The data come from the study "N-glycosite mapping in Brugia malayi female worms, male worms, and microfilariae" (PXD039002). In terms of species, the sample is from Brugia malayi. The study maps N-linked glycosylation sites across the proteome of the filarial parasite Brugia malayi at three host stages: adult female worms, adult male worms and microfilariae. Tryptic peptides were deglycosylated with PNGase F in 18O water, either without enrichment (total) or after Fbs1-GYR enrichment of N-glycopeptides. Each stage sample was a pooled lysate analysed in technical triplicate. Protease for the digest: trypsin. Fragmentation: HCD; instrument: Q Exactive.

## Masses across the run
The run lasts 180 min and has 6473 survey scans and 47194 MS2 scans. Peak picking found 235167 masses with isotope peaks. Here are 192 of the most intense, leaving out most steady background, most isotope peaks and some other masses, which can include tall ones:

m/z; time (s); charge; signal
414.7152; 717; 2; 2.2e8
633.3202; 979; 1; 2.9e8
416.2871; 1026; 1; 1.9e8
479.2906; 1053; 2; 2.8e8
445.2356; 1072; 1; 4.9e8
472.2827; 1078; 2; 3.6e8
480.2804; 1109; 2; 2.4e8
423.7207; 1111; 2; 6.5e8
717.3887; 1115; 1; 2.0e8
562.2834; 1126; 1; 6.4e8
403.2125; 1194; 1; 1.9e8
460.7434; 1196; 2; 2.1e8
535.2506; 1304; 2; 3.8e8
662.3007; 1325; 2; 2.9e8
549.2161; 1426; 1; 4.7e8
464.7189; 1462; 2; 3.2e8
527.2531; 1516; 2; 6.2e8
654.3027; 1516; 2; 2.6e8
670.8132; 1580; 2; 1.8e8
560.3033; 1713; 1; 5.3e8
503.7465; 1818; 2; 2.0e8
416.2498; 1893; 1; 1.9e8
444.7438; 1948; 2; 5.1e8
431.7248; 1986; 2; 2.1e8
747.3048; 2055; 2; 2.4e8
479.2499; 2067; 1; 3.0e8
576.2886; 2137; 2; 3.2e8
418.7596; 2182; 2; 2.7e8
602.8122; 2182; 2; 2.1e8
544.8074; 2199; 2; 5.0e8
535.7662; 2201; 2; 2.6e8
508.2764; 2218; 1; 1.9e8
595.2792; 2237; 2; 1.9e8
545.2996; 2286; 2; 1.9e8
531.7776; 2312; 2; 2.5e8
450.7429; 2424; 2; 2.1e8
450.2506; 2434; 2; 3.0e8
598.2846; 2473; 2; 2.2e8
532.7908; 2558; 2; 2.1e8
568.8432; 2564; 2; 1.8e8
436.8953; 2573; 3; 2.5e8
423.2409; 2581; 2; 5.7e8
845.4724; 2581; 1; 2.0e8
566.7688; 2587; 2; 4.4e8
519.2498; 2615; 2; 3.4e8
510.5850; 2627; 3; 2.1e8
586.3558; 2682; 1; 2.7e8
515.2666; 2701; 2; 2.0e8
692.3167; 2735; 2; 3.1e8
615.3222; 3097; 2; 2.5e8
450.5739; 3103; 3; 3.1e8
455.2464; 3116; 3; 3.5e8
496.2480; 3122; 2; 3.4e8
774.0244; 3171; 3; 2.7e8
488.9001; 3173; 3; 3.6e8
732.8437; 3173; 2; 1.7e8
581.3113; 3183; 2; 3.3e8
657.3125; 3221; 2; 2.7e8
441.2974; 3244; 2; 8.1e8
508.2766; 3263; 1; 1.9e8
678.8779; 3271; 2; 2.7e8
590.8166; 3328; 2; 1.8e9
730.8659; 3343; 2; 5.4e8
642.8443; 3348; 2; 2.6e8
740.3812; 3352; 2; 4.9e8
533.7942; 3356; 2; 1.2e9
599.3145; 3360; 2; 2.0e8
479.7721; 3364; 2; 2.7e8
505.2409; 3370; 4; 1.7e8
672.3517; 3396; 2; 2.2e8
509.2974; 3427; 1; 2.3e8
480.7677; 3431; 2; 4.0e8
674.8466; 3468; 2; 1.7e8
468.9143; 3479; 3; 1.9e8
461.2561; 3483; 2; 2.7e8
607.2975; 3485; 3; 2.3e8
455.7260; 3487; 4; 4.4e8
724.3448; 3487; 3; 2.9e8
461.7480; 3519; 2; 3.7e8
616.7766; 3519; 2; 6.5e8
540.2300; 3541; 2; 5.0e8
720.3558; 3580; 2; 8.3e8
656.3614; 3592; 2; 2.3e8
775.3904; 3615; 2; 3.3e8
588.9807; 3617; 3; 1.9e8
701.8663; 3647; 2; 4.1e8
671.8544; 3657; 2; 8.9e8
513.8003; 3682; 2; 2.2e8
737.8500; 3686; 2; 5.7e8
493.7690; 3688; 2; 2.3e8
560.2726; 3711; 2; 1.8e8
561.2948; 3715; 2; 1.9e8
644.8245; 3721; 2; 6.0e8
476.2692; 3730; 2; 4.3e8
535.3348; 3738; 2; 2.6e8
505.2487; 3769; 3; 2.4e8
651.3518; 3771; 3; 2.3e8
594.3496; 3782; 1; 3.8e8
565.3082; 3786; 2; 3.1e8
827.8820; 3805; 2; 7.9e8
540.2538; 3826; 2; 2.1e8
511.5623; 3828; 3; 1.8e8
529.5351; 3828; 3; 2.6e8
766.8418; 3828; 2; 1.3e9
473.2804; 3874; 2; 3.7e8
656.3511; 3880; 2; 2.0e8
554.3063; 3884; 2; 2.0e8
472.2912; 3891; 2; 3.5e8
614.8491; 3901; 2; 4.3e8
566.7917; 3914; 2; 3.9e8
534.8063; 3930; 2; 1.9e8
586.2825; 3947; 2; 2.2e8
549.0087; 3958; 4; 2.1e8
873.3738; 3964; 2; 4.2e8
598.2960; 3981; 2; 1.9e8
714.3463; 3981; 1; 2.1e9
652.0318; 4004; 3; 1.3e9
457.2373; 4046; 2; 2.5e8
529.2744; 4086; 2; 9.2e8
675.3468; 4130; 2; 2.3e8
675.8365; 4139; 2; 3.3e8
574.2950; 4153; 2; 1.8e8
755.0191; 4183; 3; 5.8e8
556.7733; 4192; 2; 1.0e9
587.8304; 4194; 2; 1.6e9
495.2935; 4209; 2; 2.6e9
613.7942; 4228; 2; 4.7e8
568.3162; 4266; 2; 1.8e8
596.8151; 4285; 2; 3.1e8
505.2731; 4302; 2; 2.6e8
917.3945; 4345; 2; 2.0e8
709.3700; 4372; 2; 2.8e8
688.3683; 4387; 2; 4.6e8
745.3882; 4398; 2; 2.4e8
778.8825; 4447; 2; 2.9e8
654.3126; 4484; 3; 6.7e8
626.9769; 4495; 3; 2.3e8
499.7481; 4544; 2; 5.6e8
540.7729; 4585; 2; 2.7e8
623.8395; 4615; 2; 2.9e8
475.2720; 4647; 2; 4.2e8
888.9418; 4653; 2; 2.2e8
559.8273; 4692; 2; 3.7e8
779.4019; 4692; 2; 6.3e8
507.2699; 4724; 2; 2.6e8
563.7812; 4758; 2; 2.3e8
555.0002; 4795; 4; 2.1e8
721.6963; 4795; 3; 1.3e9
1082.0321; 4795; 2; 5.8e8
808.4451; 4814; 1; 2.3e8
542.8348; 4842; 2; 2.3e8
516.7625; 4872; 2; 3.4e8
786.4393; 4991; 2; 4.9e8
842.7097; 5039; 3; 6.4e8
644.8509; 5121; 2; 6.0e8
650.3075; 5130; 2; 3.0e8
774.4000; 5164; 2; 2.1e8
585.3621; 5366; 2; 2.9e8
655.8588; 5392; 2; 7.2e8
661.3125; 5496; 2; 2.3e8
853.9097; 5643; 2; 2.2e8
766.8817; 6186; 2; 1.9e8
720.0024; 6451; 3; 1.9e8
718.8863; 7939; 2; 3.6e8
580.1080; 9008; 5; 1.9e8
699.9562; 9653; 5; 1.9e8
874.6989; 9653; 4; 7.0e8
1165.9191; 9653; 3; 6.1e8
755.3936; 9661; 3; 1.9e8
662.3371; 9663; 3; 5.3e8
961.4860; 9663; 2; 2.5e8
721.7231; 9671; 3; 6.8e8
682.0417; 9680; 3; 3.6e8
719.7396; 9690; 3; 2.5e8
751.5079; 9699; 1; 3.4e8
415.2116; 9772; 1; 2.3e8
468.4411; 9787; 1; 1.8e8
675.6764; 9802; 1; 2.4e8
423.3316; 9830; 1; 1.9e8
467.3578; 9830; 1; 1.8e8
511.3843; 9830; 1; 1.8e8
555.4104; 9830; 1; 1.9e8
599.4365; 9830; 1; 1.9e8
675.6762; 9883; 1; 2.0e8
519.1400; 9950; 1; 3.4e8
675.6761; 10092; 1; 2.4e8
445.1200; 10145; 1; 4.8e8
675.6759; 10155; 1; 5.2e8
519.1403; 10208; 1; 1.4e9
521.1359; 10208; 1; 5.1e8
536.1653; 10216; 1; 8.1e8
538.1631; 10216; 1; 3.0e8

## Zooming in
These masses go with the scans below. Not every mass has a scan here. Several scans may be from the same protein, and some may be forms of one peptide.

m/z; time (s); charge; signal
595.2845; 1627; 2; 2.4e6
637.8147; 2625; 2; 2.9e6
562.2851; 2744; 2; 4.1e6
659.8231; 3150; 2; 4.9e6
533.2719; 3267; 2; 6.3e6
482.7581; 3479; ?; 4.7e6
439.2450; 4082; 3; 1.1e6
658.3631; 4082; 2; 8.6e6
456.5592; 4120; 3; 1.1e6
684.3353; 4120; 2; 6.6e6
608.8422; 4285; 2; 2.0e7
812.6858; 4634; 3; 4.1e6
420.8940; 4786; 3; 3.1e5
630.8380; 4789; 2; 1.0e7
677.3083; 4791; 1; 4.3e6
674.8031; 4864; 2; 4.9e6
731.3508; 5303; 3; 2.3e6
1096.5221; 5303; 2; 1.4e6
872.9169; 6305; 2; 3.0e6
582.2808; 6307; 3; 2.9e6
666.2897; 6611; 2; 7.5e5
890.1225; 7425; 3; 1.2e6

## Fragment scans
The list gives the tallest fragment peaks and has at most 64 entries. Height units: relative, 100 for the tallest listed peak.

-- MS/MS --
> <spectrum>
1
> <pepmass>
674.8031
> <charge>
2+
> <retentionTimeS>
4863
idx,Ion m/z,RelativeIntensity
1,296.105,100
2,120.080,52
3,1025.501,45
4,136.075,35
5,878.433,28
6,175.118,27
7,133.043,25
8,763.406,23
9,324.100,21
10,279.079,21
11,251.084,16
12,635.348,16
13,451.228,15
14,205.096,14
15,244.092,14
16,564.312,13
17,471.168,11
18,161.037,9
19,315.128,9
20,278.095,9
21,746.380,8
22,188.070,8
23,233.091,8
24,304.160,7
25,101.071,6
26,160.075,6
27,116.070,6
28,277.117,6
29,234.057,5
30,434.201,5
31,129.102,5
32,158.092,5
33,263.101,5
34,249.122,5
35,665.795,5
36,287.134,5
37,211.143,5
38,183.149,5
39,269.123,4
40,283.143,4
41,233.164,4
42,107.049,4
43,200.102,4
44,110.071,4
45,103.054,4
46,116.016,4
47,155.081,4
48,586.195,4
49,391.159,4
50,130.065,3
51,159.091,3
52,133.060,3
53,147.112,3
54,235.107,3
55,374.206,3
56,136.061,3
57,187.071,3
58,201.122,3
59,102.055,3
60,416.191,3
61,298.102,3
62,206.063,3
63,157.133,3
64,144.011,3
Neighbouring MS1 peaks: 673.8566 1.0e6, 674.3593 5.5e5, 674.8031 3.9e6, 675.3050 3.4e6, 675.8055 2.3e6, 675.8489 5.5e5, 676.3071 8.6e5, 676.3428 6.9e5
Fragment matches: 175.118 y1 +R, 304.160 y2 +E, 451.228 y3 +F, 564.312 y4 +L, 635.348 y5 +A, 763.406 y6 +Q, 878.433 y7 +D, 1025.501 y8 +F, 324.100 b2 +C[Carbamidomethyl]Y, 471.168 b3 +F, 586.195 b4 +D, 158.092 y1-NH3, 287.134 y2-NH3, 434.201 y3-NH3, 746.380 y6-NH3, 133.043 a1, 296.105 a2, 665.795 precursor-H2O++, 200.102 int. QA, 235.107 int. FD-CO, 244.092 int. DQ, 249.122 int. FE-CO, 263.101 int. FD, 277.117 int. FE, 315.128 int. DQA, 391.159 int. FDQ, 101.071 imm(Q), 102.055 imm(E), 120.080 imm(F), 136.075 imm(Y)
Peptide candidates:
#1 C[Carbamidomethyl]YFDQALFER: 0.99
From: BMA-LAM-2, isoform d (bma-lam-2, A0A0J9XNX7)

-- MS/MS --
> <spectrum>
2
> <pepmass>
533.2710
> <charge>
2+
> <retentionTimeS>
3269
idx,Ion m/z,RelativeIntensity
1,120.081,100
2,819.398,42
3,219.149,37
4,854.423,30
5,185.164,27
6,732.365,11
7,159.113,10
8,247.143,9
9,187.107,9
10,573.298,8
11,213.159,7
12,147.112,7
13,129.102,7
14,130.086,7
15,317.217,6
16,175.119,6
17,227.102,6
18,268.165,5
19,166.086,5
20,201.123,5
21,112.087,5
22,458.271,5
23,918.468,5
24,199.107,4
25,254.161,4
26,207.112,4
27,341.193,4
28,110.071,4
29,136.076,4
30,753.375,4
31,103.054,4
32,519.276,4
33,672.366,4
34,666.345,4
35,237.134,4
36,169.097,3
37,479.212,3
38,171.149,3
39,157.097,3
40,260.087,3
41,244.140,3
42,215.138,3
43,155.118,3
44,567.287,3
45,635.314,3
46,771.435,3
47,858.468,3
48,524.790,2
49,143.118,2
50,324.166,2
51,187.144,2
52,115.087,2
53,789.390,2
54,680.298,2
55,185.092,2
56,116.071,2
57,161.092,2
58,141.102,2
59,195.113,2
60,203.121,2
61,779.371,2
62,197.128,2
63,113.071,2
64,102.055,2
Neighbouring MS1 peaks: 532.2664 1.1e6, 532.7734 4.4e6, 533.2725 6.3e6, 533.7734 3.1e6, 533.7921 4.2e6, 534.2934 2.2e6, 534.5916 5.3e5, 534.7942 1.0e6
Fragment matches: 166.086 y1 +F, 479.212 y4 +PES, 635.314 y5 +R, 732.365 y6 +P, 819.398 y7 +S, 918.468 y8 +V, 247.143 b2 +FV, 219.149 a2, 157.097 int. SP-CO, 159.113 int. VS-CO, 169.097 int. VS-H2O, 185.092 int. SP, 187.107 int. VS, 199.107 int. PE-CO, 227.102 int. PE, 254.161 int. PR, 341.193 int. SPR, 567.287 int. PRPES, 102.055 imm(E), 112.087 imm(R-NH3), 120.081 imm(F)
Peptide candidates:
#1 FVSPRPESF: 0.99
From: BMA-LAM-2, isoform d (bma-lam-2, A0A0J9XNX7)

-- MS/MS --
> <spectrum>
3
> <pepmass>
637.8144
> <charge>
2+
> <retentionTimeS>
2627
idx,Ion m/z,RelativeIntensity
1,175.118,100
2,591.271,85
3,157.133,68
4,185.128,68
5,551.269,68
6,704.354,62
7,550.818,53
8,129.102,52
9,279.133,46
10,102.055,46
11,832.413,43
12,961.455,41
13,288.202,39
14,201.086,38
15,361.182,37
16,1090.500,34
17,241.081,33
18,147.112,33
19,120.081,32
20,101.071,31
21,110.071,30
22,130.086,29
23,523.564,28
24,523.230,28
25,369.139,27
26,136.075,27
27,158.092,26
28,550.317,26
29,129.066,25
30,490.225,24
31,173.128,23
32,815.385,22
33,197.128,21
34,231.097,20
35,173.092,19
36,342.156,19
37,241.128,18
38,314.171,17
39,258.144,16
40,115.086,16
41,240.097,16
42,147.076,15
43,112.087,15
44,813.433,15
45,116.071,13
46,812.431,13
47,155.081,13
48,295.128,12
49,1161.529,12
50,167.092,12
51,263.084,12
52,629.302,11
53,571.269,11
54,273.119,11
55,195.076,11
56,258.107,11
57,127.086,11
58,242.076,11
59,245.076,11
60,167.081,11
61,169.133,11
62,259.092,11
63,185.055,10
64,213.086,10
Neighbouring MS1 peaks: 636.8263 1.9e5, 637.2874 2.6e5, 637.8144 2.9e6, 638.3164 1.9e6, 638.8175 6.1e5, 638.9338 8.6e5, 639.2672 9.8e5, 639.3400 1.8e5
Fragment matches: 175.118 y1 +R, 361.182 y3 +AD, 490.225 y4 +E, 591.271 y5 +T, 704.354 y6 +L, 832.413 y7 +Q, 961.455 y8 +E, 1090.500 y9 +E, 1161.529 y10 +A, 185.128 b2 +LA, 314.171 b3 +E, 571.269 b5 +EQ, 158.092 y1-NH3, 273.119 y2-NH3, 815.385 y7-NH3, 157.133 a2, 629.302 precursor-NH3++, 101.071 imm(Q), 102.055 imm(E), 112.087 imm(R-NH3)
Peptide candidates:
#1 LAEEQLTEADR: 0.99
From: BMA-LAM-2, isoform d (bma-lam-2, A0A0J9XNX7)

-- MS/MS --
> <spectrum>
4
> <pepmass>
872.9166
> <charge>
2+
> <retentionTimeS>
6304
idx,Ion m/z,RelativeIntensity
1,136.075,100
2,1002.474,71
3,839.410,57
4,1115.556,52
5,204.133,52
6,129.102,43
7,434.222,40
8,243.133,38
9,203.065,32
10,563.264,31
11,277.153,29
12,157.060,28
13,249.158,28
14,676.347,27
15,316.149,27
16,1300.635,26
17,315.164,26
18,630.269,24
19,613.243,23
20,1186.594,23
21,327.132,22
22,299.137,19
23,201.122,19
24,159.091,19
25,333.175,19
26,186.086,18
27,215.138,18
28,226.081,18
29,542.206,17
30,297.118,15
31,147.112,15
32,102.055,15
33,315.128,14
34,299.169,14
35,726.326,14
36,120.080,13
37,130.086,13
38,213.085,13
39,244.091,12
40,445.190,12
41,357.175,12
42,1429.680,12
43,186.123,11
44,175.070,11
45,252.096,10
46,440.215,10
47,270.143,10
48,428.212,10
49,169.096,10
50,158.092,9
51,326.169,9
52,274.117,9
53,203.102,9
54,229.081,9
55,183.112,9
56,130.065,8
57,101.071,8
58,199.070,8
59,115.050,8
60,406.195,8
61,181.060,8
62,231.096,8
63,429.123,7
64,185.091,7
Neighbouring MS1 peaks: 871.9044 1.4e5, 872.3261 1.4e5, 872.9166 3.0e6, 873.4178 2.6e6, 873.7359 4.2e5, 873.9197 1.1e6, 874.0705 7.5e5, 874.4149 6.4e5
Fragment matches: 147.112 y1 +K, 204.133 y2 +G, 333.175 y3 +E, 434.222 y4 +T, 563.264 y5 +E, 676.347 y6 +L, 839.410 y7 +Y, 1002.474 y8 +Y, 1115.556 y9 +L, 1186.594 y10 +A, 1300.635 y11 +N, 1429.680 y12 +E, 203.065 b2 +SD, 316.149 b3 +L, 445.190 b4 +E, 630.269 b6 +NA, 129.102 y1-H2O, 130.086 y1-NH3, 186.123 y2-H2O, 315.164 y3-H2O, 542.206 b5-NH3, 613.243 b6-NH3, 726.326 b7-NH3, 175.070 a2, 158.092 int. NA-CO, 186.086 int. NA, 203.102 int. ET-CO, 213.085 int. ET-H2O, 215.138 int. LE-CO, 226.081 int. EN-H2O, 231.096 int. ET, 243.133 int. LE, 244.091 int. EN, 249.158 int. LY-CO, 277.153 int. LY, 297.118 int. ENA-H2O, 299.137 int. YY-CO, 299.169 int. NAL, 315.128 int. ENA, 327.132 int. YY, 357.175 int. LEN, 406.195 int. YLE, 428.212 int. LENA, 440.215 int. LYY, 102.055 imm(E), 136.075 imm(Y)
Peptide candidates:
#1 SDLENALYYLETEGK: 0.99
From: BMA-LAM-2, isoform d (bma-lam-2, A0A0J9XNX7)

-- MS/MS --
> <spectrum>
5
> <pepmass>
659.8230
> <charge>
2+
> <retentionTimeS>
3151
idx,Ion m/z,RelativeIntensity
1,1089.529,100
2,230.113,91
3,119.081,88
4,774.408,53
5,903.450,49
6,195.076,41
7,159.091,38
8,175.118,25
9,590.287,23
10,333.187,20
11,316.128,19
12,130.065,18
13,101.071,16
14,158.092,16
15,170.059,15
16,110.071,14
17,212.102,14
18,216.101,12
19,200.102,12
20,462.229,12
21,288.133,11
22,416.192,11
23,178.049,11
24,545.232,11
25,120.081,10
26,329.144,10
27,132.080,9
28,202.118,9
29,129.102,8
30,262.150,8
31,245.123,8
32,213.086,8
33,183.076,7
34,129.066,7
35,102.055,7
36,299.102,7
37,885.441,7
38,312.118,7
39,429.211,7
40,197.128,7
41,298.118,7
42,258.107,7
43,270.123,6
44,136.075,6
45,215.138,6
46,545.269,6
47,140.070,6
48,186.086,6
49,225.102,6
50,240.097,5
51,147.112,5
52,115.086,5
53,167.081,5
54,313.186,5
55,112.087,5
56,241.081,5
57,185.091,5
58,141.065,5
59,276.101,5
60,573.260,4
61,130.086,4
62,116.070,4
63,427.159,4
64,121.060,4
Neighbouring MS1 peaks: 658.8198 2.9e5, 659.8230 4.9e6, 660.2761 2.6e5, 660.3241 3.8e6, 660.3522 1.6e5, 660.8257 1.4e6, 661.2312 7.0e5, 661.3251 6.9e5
Fragment matches: 175.118 y1 +R, 262.150 y2 +S, 333.187 y3 +A, 462.229 y4 +E, 590.287 y5 +Q, 774.408 y7 +LA, 903.450 y8 +E, 1089.529 y9 +W, 545.269 y9++, 230.113 b2 +TQ, 416.192 b3 +W, 545.232 b4 +E, 158.092 y1-NH3, 245.123 y2-NH3, 573.260 y5-NH3, 885.441 y8-H2O, 212.102 b2-H2O, 213.086 b2-NH3, 202.118 a2, 200.102 int. AQ, 240.097 int. QE-H2O, 258.107 int. QE, 288.133 int. WE-CO, 298.118 int. WE-H2O, 313.186 int. LAQ, 316.128 int. WE, 329.144 int. AQE, 429.211 int. WEL, 101.071 imm(Q), 102.055 imm(E), 112.087 imm(R-NH3), 159.091 imm(W)
Peptide candidates:
#1 TQWELAQEASR: 0.99
From: BMA-LAM-2, isoform d (bma-lam-2, A0A0J9XNX7)

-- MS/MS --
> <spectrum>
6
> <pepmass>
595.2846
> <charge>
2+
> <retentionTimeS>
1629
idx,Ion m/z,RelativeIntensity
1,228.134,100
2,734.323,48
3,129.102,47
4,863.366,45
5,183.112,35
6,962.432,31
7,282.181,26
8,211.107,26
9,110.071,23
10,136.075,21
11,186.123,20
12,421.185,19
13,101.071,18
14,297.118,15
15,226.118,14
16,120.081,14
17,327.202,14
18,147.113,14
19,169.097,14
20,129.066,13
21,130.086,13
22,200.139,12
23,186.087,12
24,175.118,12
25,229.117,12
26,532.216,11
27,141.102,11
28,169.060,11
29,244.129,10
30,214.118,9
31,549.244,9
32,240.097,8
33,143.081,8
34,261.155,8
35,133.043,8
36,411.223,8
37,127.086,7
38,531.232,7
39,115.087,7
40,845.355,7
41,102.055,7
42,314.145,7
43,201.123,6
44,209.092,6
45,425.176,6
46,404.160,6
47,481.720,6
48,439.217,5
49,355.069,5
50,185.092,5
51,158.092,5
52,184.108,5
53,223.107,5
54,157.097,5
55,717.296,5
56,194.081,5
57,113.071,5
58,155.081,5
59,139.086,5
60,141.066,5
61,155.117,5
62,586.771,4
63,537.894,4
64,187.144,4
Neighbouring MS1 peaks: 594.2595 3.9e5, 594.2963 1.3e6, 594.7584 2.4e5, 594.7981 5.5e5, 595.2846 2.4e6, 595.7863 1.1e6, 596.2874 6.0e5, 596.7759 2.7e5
Fragment matches: 147.113 y1 +K, 261.155 y2 +N, 421.185 y3 +C[Carbamidomethyl], 549.244 y4 +Q, 734.323 y6 +GQ, 863.366 y7 +E, 962.432 y8 +V, 481.720 y8++, 228.134 b2 +LN, 327.202 b3 +V, 129.102 y1-H2O, 130.086 y1-NH3, 244.129 y2-NH3, 404.160 y3-NH3, 531.232 y4-H2O, 532.216 y4-NH3, 717.296 y6-NH3, 845.355 y7-H2O, 211.107 b2-NH3, 439.217 b4-NH3, 200.139 a2, 586.771 precursor-NH3++, 158.092 int. GQ-CO, 186.087 int. GQ, 186.123 int. NV-CO, 201.123 int. VE-CO, 214.118 int. NV, 229.117 int. VE, 314.145 int. GQQ, 101.071 imm(Q), 102.055 imm(E), 133.043 imm(C(cam))
Peptide candidates:
#1 LNVEGQQC[Carbamidomethyl]NK: 0.99
From: BMA-LAM-2, isoform d (bma-lam-2, A0A0J9XNX7)

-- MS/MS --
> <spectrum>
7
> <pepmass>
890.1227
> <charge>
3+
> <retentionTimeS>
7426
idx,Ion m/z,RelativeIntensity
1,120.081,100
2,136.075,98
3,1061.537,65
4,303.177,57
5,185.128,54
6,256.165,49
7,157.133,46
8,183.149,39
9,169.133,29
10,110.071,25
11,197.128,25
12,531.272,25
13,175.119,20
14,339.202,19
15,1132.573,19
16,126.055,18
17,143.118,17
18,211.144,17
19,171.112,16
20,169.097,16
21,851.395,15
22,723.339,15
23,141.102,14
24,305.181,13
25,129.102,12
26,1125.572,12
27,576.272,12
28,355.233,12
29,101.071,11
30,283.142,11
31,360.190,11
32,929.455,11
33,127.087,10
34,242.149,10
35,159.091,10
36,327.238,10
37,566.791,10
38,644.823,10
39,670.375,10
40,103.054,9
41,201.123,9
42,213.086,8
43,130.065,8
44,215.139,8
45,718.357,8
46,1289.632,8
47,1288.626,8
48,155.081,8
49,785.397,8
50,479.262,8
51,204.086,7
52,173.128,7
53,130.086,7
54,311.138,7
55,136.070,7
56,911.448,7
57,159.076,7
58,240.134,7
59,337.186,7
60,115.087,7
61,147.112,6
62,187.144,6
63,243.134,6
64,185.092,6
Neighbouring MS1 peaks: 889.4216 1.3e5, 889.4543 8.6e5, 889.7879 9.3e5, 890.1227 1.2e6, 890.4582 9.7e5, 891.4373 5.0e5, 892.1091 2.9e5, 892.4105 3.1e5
Fragment matches: 175.119 y1 +R, 303.177 y2 +Q, 576.272 y5 +TGD, 723.339 y6 +F, 851.395 y7 +Q, 1061.537 y9 +PI, 531.272 y9++, 1132.573 y10 +A, 566.791 y10++, 185.128 b2 +AI, 256.165 b3 +A, 355.233 b4 +V, 670.375 b7 +SDI, 785.397 b8 +D, 929.455 b10 +GS, 1125.572 b12 +PV, 1288.626 b13 +Y, 1289.632 y24-NH3++, 911.448 b10-H2O, 157.133 a2, 327.238 a4, 141.102 int. AP-CO, 143.118 int. AV-CO, 159.076 int. TG, 169.097 int. AP, 169.133 int. PV-CO, 171.112 int. AV, 183.149 int. PI-CO, 185.092 int. SP, 197.128 int. PV, 211.144 int. PI, 242.149 int. IQ, 283.142 int. YF-CO, 311.138 int. YF, 339.202 int. PIQ, 360.190 int. PVY, 101.071 imm(Q), 120.081 imm(F), 136.075 imm(Y)
Peptide candidates:
#1 AIAVSDIDGSPVYFVAPIQFTGDQR with an M+2 precursor: 0.99
From: BMA-LAM-2, isoform d (bma-lam-2, A0A0J9XNX7)

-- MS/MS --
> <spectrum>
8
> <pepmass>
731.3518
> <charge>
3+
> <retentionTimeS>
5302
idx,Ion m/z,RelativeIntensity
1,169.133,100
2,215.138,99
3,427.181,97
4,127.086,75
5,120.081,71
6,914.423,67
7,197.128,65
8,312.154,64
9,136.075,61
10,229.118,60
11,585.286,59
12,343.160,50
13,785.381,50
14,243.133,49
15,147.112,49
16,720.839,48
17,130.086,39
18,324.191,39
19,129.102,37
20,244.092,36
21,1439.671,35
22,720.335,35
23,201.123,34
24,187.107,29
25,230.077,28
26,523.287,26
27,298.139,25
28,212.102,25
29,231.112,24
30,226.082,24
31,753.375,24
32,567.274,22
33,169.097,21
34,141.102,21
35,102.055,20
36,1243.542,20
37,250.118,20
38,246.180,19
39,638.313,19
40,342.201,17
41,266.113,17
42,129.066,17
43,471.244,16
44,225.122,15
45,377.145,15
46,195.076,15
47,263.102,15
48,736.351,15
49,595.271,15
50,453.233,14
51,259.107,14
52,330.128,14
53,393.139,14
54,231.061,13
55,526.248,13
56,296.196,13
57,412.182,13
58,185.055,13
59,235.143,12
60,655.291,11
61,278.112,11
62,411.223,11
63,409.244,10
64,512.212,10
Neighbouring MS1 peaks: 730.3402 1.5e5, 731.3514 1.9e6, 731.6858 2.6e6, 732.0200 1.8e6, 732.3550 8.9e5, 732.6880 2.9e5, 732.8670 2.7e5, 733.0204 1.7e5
Fragment matches: 147.112 y1 +K, 246.180 y2 +V, 409.244 y3 +Y, 523.287 y4 +N, 638.313 y5 +D, 785.381 y6 +F, 914.423 y7 +E, 1243.542 y10 +DDV, 1439.671 y12 +PV, 720.335 y12++, 243.133 b2 +EI, 342.201 b3 +V, 471.244 b4 +E, 585.286 b5 +N, 753.375 b7 +PA, 129.102 y1-H2O, 130.086 y1-NH3, 225.122 b2-H2O, 324.191 b3-H2O, 453.233 b4-H2O, 567.274 b5-H2O, 736.351 b7-NH3, 102.055 a1, 215.138 a2, 141.102 int. PA-CO, 169.097 int. PA, 169.133 int. PV-CO, 197.128 int. PV, 201.123 int. VE-CO, 212.102 int. NP, 226.082 int. EN-H2O, 229.118 int. VE, 230.077 int. DN, 231.061 int. DD, 244.092 int. EN, 250.118 int. NY-CO, 263.102 int. FD, 278.112 int. NY, 312.154 int. PVD, 330.128 int. VDD, 343.160 int. VEN, 377.145 int. FDN, 393.139 int. DNY, 412.182 int. ENPA, 427.181 int. PVDD, 526.248 int. PVDDV, 595.271 int. PAPVDD, 655.291 int. PVDDVE, 120.081 imm(F), 136.075 imm(Y), 720.839 y12++ 13C
Peptide candidates:
#1 EIVENPAPVDDVEFDNYVK: 0.99
From: BMA-LAM-2, isoform d (bma-lam-2, A0A0J9XNX7)

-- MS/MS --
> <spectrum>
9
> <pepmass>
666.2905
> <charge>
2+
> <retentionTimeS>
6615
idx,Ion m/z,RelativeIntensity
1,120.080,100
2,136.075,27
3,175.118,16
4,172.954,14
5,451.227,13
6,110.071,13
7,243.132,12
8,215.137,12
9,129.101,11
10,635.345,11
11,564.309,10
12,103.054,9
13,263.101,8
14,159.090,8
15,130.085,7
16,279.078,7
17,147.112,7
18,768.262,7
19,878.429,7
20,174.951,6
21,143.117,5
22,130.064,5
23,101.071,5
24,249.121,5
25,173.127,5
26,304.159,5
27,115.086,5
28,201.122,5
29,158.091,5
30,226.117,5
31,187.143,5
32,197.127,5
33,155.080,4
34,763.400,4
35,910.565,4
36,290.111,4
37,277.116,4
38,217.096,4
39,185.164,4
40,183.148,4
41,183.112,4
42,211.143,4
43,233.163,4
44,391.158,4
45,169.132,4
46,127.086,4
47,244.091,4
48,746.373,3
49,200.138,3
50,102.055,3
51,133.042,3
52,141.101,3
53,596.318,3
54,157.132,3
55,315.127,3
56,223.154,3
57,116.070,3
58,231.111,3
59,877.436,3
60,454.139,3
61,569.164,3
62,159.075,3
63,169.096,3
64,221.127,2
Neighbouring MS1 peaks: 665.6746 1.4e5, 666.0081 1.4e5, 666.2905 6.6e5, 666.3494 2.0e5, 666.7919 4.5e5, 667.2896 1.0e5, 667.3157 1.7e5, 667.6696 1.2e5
Relative to scan 1, the neutral mass is about 17.03 Da lighter. Recurring here: scan 1's y1, y2, y3, y4, y5, y6 and y7. Moved by the same mass: that scan's b3 to 454.139, b4 to 569.164.
Fragment matches: 175.118 y1 +R, 304.159 y2 +E, 451.227 y3 +F, 564.309 y4 +L, 635.345 y5 +A, 763.400 y6 +Q, 878.429 y7 +D, 454.139 b3 +C[Pyro-carbamidomethyl]YF, 569.164 b4 +D, 768.262 b6 +QA, 158.091 y1-NH3, 746.373 y6-NH3, 279.078 a2, 244.091 int. DQ, 249.121 int. FE-CO, 263.101 int. FD, 277.116 int. FE, 315.127 int. DQA, 391.158 int. FDQ, 101.071 imm(Q), 102.055 imm(E), 120.080 imm(F), 136.075 imm(Y)
Peptide candidates:
#1 C[Pyro-carbamidomethyl]YFDQALFER: 0.70
From: BMA-LAM-2, isoform d (bma-lam-2, A0A0J9XNX7), if the peptide is right

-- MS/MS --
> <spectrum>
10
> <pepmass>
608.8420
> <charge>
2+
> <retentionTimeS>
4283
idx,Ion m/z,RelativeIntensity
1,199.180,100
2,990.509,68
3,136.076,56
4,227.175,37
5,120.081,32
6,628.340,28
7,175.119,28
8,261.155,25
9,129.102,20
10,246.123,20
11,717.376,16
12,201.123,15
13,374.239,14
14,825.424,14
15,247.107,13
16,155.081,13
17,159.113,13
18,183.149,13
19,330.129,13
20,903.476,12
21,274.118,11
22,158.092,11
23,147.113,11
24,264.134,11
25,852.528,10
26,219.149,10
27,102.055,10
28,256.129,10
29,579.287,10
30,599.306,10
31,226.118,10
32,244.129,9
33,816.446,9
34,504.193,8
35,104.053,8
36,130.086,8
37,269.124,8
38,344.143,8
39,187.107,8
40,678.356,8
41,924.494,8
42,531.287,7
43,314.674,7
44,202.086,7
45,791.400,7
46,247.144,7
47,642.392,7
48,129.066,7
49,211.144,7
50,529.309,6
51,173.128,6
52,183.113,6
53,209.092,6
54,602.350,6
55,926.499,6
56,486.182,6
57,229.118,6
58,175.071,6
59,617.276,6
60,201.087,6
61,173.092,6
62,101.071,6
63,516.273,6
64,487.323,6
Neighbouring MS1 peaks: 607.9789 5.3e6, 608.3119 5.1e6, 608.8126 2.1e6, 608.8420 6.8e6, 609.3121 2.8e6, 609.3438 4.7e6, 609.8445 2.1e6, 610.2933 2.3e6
Fragment matches: 147.113 y1 +K, 261.155 y2 +N, 374.239 y3 +I, 487.323 y4 +I, 602.350 y5 +D, 717.376 y6 +D, 816.446 y7 +V, 903.476 y8 +S, 990.509 y9 +S, 227.175 b2 +LL, 129.102 y1-H2O, 130.086 y1-NH3, 244.129 y2-NH3, 199.180 a2, 330.129 int. VDD, 344.143 int. DDI
Peptide candidates:
#1 LLSSVDDIINK: 0.99
From: BMA-LAM-2, isoform d (bma-lam-2, A0A0J9XNX7)

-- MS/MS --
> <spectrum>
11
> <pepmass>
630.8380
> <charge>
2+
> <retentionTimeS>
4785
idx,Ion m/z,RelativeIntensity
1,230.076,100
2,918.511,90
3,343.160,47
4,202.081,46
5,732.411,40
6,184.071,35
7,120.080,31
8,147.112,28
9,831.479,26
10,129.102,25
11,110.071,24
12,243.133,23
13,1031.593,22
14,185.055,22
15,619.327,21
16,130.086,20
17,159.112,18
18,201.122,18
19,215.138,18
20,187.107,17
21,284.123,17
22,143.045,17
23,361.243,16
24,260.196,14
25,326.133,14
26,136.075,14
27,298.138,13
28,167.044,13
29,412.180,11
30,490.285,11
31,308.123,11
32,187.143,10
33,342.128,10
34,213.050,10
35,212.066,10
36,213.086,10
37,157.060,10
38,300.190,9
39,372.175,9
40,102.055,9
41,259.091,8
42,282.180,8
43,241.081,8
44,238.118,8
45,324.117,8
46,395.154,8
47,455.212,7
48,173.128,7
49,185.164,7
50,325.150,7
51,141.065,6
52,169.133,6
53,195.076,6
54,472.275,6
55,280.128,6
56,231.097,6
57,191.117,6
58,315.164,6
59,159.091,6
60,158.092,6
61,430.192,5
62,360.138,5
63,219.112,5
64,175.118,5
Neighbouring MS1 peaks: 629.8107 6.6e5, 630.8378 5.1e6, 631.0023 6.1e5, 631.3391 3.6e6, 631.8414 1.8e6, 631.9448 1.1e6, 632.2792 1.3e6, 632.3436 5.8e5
Fragment matches: 147.112 y1 +K, 260.196 y2 +L, 361.243 y3 +T, 490.285 y4 +E, 619.327 y5 +E, 732.411 y6 +L, 831.479 y7 +V, 918.511 y8 +S, 1031.593 y9 +I, 230.076 b2 +ND, 343.160 b3 +I, 430.192 b4 +S, 129.102 y1-H2O, 130.086 y1-NH3, 472.275 y4-H2O, 212.066 b2-H2O, 213.050 b2-NH3, 325.150 b3-H2O, 326.133 b3-NH3, 412.180 b4-H2O, 202.081 a2, 315.164 a3, 159.112 int. SV-CO, 173.128 int. IS-CO, 187.107 int. SV, 187.143 int. TL-CO, 201.122 int. IS, 213.086 int. ET-H2O, 215.138 int. TL, 231.097 int. ET, 241.081 int. EE-H2O, 243.133 int. LE, 259.091 int. EE, 282.180 int. ISV-H2O, 300.190 int. ISV, 342.128 int. EET-H2O, 360.138 int. EET, 372.175 int. LEE, 102.055 imm(E)
Peptide candidates:
#1 NDISVLEETLK: 0.99
From: BMA-LAM-2, isoform d (bma-lam-2, A0A0J9XNX7)

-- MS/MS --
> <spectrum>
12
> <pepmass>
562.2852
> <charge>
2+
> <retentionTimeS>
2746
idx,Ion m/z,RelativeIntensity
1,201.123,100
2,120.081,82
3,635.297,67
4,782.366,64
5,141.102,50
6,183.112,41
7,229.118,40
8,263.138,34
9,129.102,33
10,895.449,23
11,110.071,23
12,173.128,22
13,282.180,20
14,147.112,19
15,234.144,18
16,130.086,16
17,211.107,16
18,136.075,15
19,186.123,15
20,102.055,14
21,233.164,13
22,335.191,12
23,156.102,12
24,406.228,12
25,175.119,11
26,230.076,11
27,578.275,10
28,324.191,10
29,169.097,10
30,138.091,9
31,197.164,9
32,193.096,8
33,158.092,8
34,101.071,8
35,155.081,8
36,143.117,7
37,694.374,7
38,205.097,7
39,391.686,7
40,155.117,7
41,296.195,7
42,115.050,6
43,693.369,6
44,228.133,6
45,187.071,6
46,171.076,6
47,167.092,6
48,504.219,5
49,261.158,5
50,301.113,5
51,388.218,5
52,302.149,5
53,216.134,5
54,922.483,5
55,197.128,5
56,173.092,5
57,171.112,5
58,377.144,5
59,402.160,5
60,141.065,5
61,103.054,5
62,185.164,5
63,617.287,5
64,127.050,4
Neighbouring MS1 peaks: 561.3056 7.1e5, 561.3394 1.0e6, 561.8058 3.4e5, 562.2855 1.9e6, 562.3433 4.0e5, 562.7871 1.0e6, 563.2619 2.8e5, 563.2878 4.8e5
Fragment matches: 147.112 y1 +K, 234.144 y2 +S, 335.191 y3 +T, 406.228 y4 +A, 578.275 y6 +GD, 635.297 y7 +G, 782.366 y8 +F, 391.686 y8++, 895.449 y9 +I, 229.118 b2 +EV, 129.102 y1-H2O, 130.086 y1-NH3, 216.134 y2-H2O, 388.218 y4-H2O, 617.287 y7-H2O, 211.107 b2-H2O, 324.191 b3-H2O, 102.055 a1, 201.123 a2, 115.050 int. GG, 155.081 int. AT-H2O, 173.092 int. AT, 187.071 int. DA, 205.097 int. FG, 230.076 int. GGD, 233.164 int. IF-CO, 261.158 int. IF, 301.113 int. GGDA, 377.144 int. FGGD, 120.081 imm(F)
Peptide candidates:
#1 EVIFGGDATSK: 0.99
From: BMA-LAM-2, isoform d (bma-lam-2, A0A0J9XNX7)

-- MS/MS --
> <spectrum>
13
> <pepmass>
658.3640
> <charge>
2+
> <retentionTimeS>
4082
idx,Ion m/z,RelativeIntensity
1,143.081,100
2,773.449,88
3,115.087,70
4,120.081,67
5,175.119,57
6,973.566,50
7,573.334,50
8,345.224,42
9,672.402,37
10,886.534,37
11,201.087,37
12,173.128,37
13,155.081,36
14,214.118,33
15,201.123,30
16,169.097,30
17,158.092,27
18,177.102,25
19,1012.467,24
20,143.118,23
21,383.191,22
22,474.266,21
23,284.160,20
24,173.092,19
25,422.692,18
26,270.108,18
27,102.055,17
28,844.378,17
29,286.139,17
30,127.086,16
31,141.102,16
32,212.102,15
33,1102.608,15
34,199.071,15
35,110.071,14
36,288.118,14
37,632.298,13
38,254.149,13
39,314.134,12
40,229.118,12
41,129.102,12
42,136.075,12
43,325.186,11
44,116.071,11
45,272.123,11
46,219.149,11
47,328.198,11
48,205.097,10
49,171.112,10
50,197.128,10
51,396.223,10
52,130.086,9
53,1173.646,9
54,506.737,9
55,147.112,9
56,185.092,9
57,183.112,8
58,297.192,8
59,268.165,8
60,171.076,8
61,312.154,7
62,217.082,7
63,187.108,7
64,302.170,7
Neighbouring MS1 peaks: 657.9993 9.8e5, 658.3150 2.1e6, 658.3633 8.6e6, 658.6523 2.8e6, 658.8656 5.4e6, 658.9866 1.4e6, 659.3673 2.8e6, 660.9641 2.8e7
Fragment matches: 175.119 y1 +R, 345.224 y3 +GL, 474.266 y4 +E, 573.334 y5 +V, 672.402 y6 +V, 773.449 y7 +T, 886.534 y8 +L, 973.566 y9 +S, 1102.608 y10 +E, 1173.646 y11 +A, 143.081 b2 +AA, 214.118 b3 +A, 158.092 y1-NH3, 328.198 y3-NH3, 115.087 a2, 143.118 int. GL-CO, 171.112 int. GL, 173.092 int. AE-CO, 173.128 int. SL-CO, 183.112 int. SL-H2O, 199.071 int. ES-H2O, 201.087 int. AE, 201.123 int. SL, 217.082 int. ES, 229.118 int. VE, 270.108 int. AES-H2O, 272.123 int. AAE, 284.160 int. SLT-H2O, 286.139 int. VEG, 288.118 int. AES, 302.170 int. SLT, 102.055 imm(E)
Peptide candidates:
#1 AAAESLTVVEGLR: 0.99
From: BMA-LAM-2, isoform d (bma-lam-2, A0A0J9XNX7)

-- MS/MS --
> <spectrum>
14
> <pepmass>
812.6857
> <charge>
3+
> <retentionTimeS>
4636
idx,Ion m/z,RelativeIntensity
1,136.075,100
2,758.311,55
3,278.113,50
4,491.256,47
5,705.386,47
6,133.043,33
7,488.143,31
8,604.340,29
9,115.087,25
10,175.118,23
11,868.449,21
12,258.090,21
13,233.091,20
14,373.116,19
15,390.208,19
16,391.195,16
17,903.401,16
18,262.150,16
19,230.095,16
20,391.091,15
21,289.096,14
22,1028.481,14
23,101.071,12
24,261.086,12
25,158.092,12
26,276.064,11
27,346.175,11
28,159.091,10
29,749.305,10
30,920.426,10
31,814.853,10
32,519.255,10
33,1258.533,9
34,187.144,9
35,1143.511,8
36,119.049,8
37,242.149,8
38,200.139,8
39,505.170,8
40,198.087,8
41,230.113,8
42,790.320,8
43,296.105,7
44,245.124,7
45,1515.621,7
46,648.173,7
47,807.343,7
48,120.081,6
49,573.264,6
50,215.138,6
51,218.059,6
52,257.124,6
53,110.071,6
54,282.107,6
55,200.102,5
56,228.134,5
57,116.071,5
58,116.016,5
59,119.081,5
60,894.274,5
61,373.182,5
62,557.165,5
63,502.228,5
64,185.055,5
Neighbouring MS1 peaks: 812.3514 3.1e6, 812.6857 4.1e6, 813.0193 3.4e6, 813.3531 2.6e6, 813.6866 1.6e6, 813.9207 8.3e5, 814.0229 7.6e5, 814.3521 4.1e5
Fragment matches: 175.118 y1 +R, 262.150 y2 +S, 390.208 y3 +Q, 491.256 y4 +T, 604.340 y5 +L, 705.386 y6 +T, 868.449 y7 +Y, 1028.481 y8 +C[Carbamidomethyl], 1143.511 y9 +D, 1258.533 y10 +D, 1515.621 y12 +PC[Carbamidomethyl], 758.311 y12++, 814.853 y13++ +L, 278.113 b2 +YN, 391.195 b3 +L, 519.255 b4 +Q, 807.343 b7 +AGC[Carbamidomethyl], 920.426 b8 +L, 158.092 y1-NH3, 245.124 y2-NH3, 749.305 y12-H2O++, 261.086 b2-NH3, 373.182 b3-H2O, 502.228 b4-NH3, 573.264 b5-NH3, 790.320 b7-NH3, 903.401 b8-NH3, 187.144 int. TL-CO, 200.102 int. QA, 200.139 int. NL-CO, 215.138 int. TL, 218.059 int. GC[Carbamidomethyl], 228.134 int. NL, 230.095 int. PC[Carbamidomethyl]-CO, 230.113 int. TQ, 242.149 int. LQ, 257.124 int. QAG, 258.090 int. PC[Carbamidomethyl], 276.064 int. C[Carbamidomethyl]D, 289.096 int. AGC[Carbamidomethyl], 373.116 int. PC[Carbamidomethyl]D, 391.091 int. C[Carbamidomethyl]DD, 488.143 int. PC[Carbamidomethyl]DD, 648.173 int. PC[Carbamidomethyl]DDC[Carbamidomethyl], 101.071 imm(Q), 133.043 imm(C(cam)), 136.075 imm(Y)
Peptide candidates:
#1 YNLQAGC[Carbamidomethyl]LPC[Carbamidomethyl]DDC[Carbamidomethyl]YTLTQSR with an M+1 precursor: 0.99
From: BMA-LAM-2, isoform d (bma-lam-2, A0A0J9XNX7)

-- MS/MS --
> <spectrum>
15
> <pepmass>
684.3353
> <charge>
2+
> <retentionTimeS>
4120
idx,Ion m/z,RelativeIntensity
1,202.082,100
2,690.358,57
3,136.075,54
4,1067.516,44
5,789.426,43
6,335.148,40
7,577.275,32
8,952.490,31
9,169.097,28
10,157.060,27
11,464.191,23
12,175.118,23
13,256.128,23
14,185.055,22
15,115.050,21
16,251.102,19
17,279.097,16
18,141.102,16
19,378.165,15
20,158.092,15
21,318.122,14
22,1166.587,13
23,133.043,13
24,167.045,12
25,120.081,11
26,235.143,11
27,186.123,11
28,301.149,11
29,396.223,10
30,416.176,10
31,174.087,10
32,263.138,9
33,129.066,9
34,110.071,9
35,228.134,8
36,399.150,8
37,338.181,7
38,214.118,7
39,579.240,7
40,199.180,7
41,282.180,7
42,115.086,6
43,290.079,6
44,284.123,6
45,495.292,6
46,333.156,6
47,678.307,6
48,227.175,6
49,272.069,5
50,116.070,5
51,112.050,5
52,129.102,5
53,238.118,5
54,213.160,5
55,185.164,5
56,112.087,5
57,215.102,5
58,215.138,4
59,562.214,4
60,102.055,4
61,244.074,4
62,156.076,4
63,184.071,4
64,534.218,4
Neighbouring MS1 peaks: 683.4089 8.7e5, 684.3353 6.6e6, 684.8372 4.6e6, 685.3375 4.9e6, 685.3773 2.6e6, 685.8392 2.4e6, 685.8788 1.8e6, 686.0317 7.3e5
Fragment matches: 175.118 y1 +R, 335.148 y2 +C[Carbamidomethyl], 464.191 y3 +E, 577.275 y4 +L, 690.358 y5 +L, 789.426 y6 +V, 952.490 y7 +Y, 1067.516 y8 +D, 1166.587 y9 +V, 202.082 b2 +SN, 301.149 b3 +V, 416.176 b4 +D, 579.240 b5 +Y, 678.307 b6 +V, 158.092 y1-NH3, 318.122 y2-NH3, 184.071 b2-H2O, 185.055 b2-NH3, 284.123 b3-NH3, 399.150 b4-NH3, 562.214 b5-NH3, 174.087 a2, 185.164 int. VL-CO, 186.123 int. NV-CO, 199.180 int. LL-CO, 213.160 int. VL, 214.118 int. NV, 215.102 int. VD, 227.175 int. LL, 235.143 int. YV-CO, 251.102 int. DY-CO, 263.138 int. YV, 272.069 int. EC[Carbamidomethyl]-H2O, 279.097 int. DY, 290.079 int. EC[Carbamidomethyl], 378.165 int. VDY, 102.055 imm(E), 112.087 imm(R-NH3), 133.043 imm(C(cam)), 136.075 imm(Y)
Peptide candidates:
#1 SNVDYVLLEC[Carbamidomethyl]R: 0.99
From: BMA-LAM-2, isoform d (bma-lam-2, A0A0J9XNX7)

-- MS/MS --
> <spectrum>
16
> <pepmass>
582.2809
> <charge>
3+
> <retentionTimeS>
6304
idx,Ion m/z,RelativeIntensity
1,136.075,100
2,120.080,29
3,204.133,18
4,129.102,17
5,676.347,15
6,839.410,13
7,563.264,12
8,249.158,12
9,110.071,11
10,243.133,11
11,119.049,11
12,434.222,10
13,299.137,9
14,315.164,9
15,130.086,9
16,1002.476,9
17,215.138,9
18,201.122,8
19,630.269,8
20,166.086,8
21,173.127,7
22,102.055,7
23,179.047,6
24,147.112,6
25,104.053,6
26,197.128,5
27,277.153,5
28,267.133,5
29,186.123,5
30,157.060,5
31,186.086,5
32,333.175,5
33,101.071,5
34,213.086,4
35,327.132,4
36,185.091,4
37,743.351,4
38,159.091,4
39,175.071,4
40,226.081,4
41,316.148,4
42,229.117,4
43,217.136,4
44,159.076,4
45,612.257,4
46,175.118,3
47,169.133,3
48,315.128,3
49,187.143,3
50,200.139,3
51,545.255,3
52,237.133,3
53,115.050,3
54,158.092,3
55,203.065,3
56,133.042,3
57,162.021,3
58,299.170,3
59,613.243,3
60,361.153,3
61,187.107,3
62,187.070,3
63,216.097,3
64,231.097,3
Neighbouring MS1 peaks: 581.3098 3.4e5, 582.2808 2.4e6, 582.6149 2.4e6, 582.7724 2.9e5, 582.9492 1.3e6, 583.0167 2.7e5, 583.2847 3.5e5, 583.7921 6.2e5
Same neutral mass as scan 4, at another charge and at about the same time. Shared peaks include scan 4's y1, y2, y3, y4, y5, y6, y7 and y8.
Fragment matches: 147.112 y1 +K, 204.133 y2 +G, 333.175 y3 +E, 434.222 y4 +T, 563.264 y5 +E, 676.347 y6 +L, 839.410 y7 +Y, 1002.476 y8 +Y, 203.065 b2 +SD, 316.148 b3 +L, 630.269 b6 +ENA, 743.351 b7 +L, 129.102 y1-H2O, 130.086 y1-NH3, 186.123 y2-H2O, 187.107 y2-NH3, 315.164 y3-H2O, 545.255 y5-H2O, 612.257 b6-H2O, 613.243 b6-NH3, 175.071 a2, 158.092 int. NA-CO, 159.076 int. EG-CO, 186.086 int. NA, 187.070 int. EG, 201.122 int. DL-CO, 213.086 int. ET-H2O, 215.138 int. LE-CO, 229.117 int. DL, 231.097 int. ET, 243.133 int. LE, 249.158 int. LY-CO, 277.153 int. LY, 299.137 int. YY-CO, 299.170 int. NAL, 315.128 int. ENA, 327.132 int. YY, 102.055 imm(E), 136.075 imm(Y)
Peptide candidates:
#1 SDLENALYYLETEGK: 0.99
From: BMA-LAM-2, isoform d (bma-lam-2, A0A0J9XNX7)

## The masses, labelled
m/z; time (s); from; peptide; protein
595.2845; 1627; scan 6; LNVEGQQC[Carbamidomethyl]NK; bma-lam-2
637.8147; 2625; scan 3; LAEEQLTEADR; bma-lam-2
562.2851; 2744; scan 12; EVIFGGDATSK; bma-lam-2
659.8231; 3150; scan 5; TQWELAQEASR; bma-lam-2
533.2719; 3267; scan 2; FVSPRPESF; bma-lam-2
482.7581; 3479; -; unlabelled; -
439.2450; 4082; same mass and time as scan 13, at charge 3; AAAESLTVVEGLR; bma-lam-2
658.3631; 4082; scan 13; AAAESLTVVEGLR; bma-lam-2
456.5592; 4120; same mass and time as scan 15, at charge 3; SNVDYVLLEC[Carbamidomethyl]R; bma-lam-2
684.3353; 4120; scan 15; SNVDYVLLEC[Carbamidomethyl]R; bma-lam-2
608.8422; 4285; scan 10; LLSSVDDIINK; bma-lam-2
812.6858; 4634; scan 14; YNLQAGC[Carbamidomethyl]LPC[Carbamidomethyl]DDC[Carbamidomethyl]YTLTQSR with an M+1 precursor; bma-lam-2
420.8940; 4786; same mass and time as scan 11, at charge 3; NDISVLEETLK; bma-lam-2
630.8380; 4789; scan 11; NDISVLEETLK; bma-lam-2
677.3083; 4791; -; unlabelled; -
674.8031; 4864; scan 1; C[Carbamidomethyl]YFDQALFER; bma-lam-2
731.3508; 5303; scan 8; EIVENPAPVDDVEFDNYVK; bma-lam-2
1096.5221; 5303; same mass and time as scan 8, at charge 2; EIVENPAPVDDVEFDNYVK; bma-lam-2
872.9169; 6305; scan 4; SDLENALYYLETEGK; bma-lam-2
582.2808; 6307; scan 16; SDLENALYYLETEGK; bma-lam-2
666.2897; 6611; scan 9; C[Pyro-carbamidomethyl]YFDQALFER (uncertain); bma-lam-2, if the peptide is right
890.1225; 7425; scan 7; AIAVSDIDGSPVYFVAPIQFTGDQR with an M+2 precursor; bma-lam-2

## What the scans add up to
- Scans 1, 2, 3, 4, 5, 6, 7, 8, 10, 11, 12, 13, 14, 15 and 16: 14 peptides of BMA-LAM-2, isoform d (bma-lam-2, A0A0J9XNX7). These scans cover residues 166-174, 367-376, 486-495, 564-588, 911-921, 1043-1062, 1068-1097, 1138-1148, 1172-1197, 1247-1257, 1279-1289 and 1293-1305 of its 1644 residues. Scan 9 may belong here too.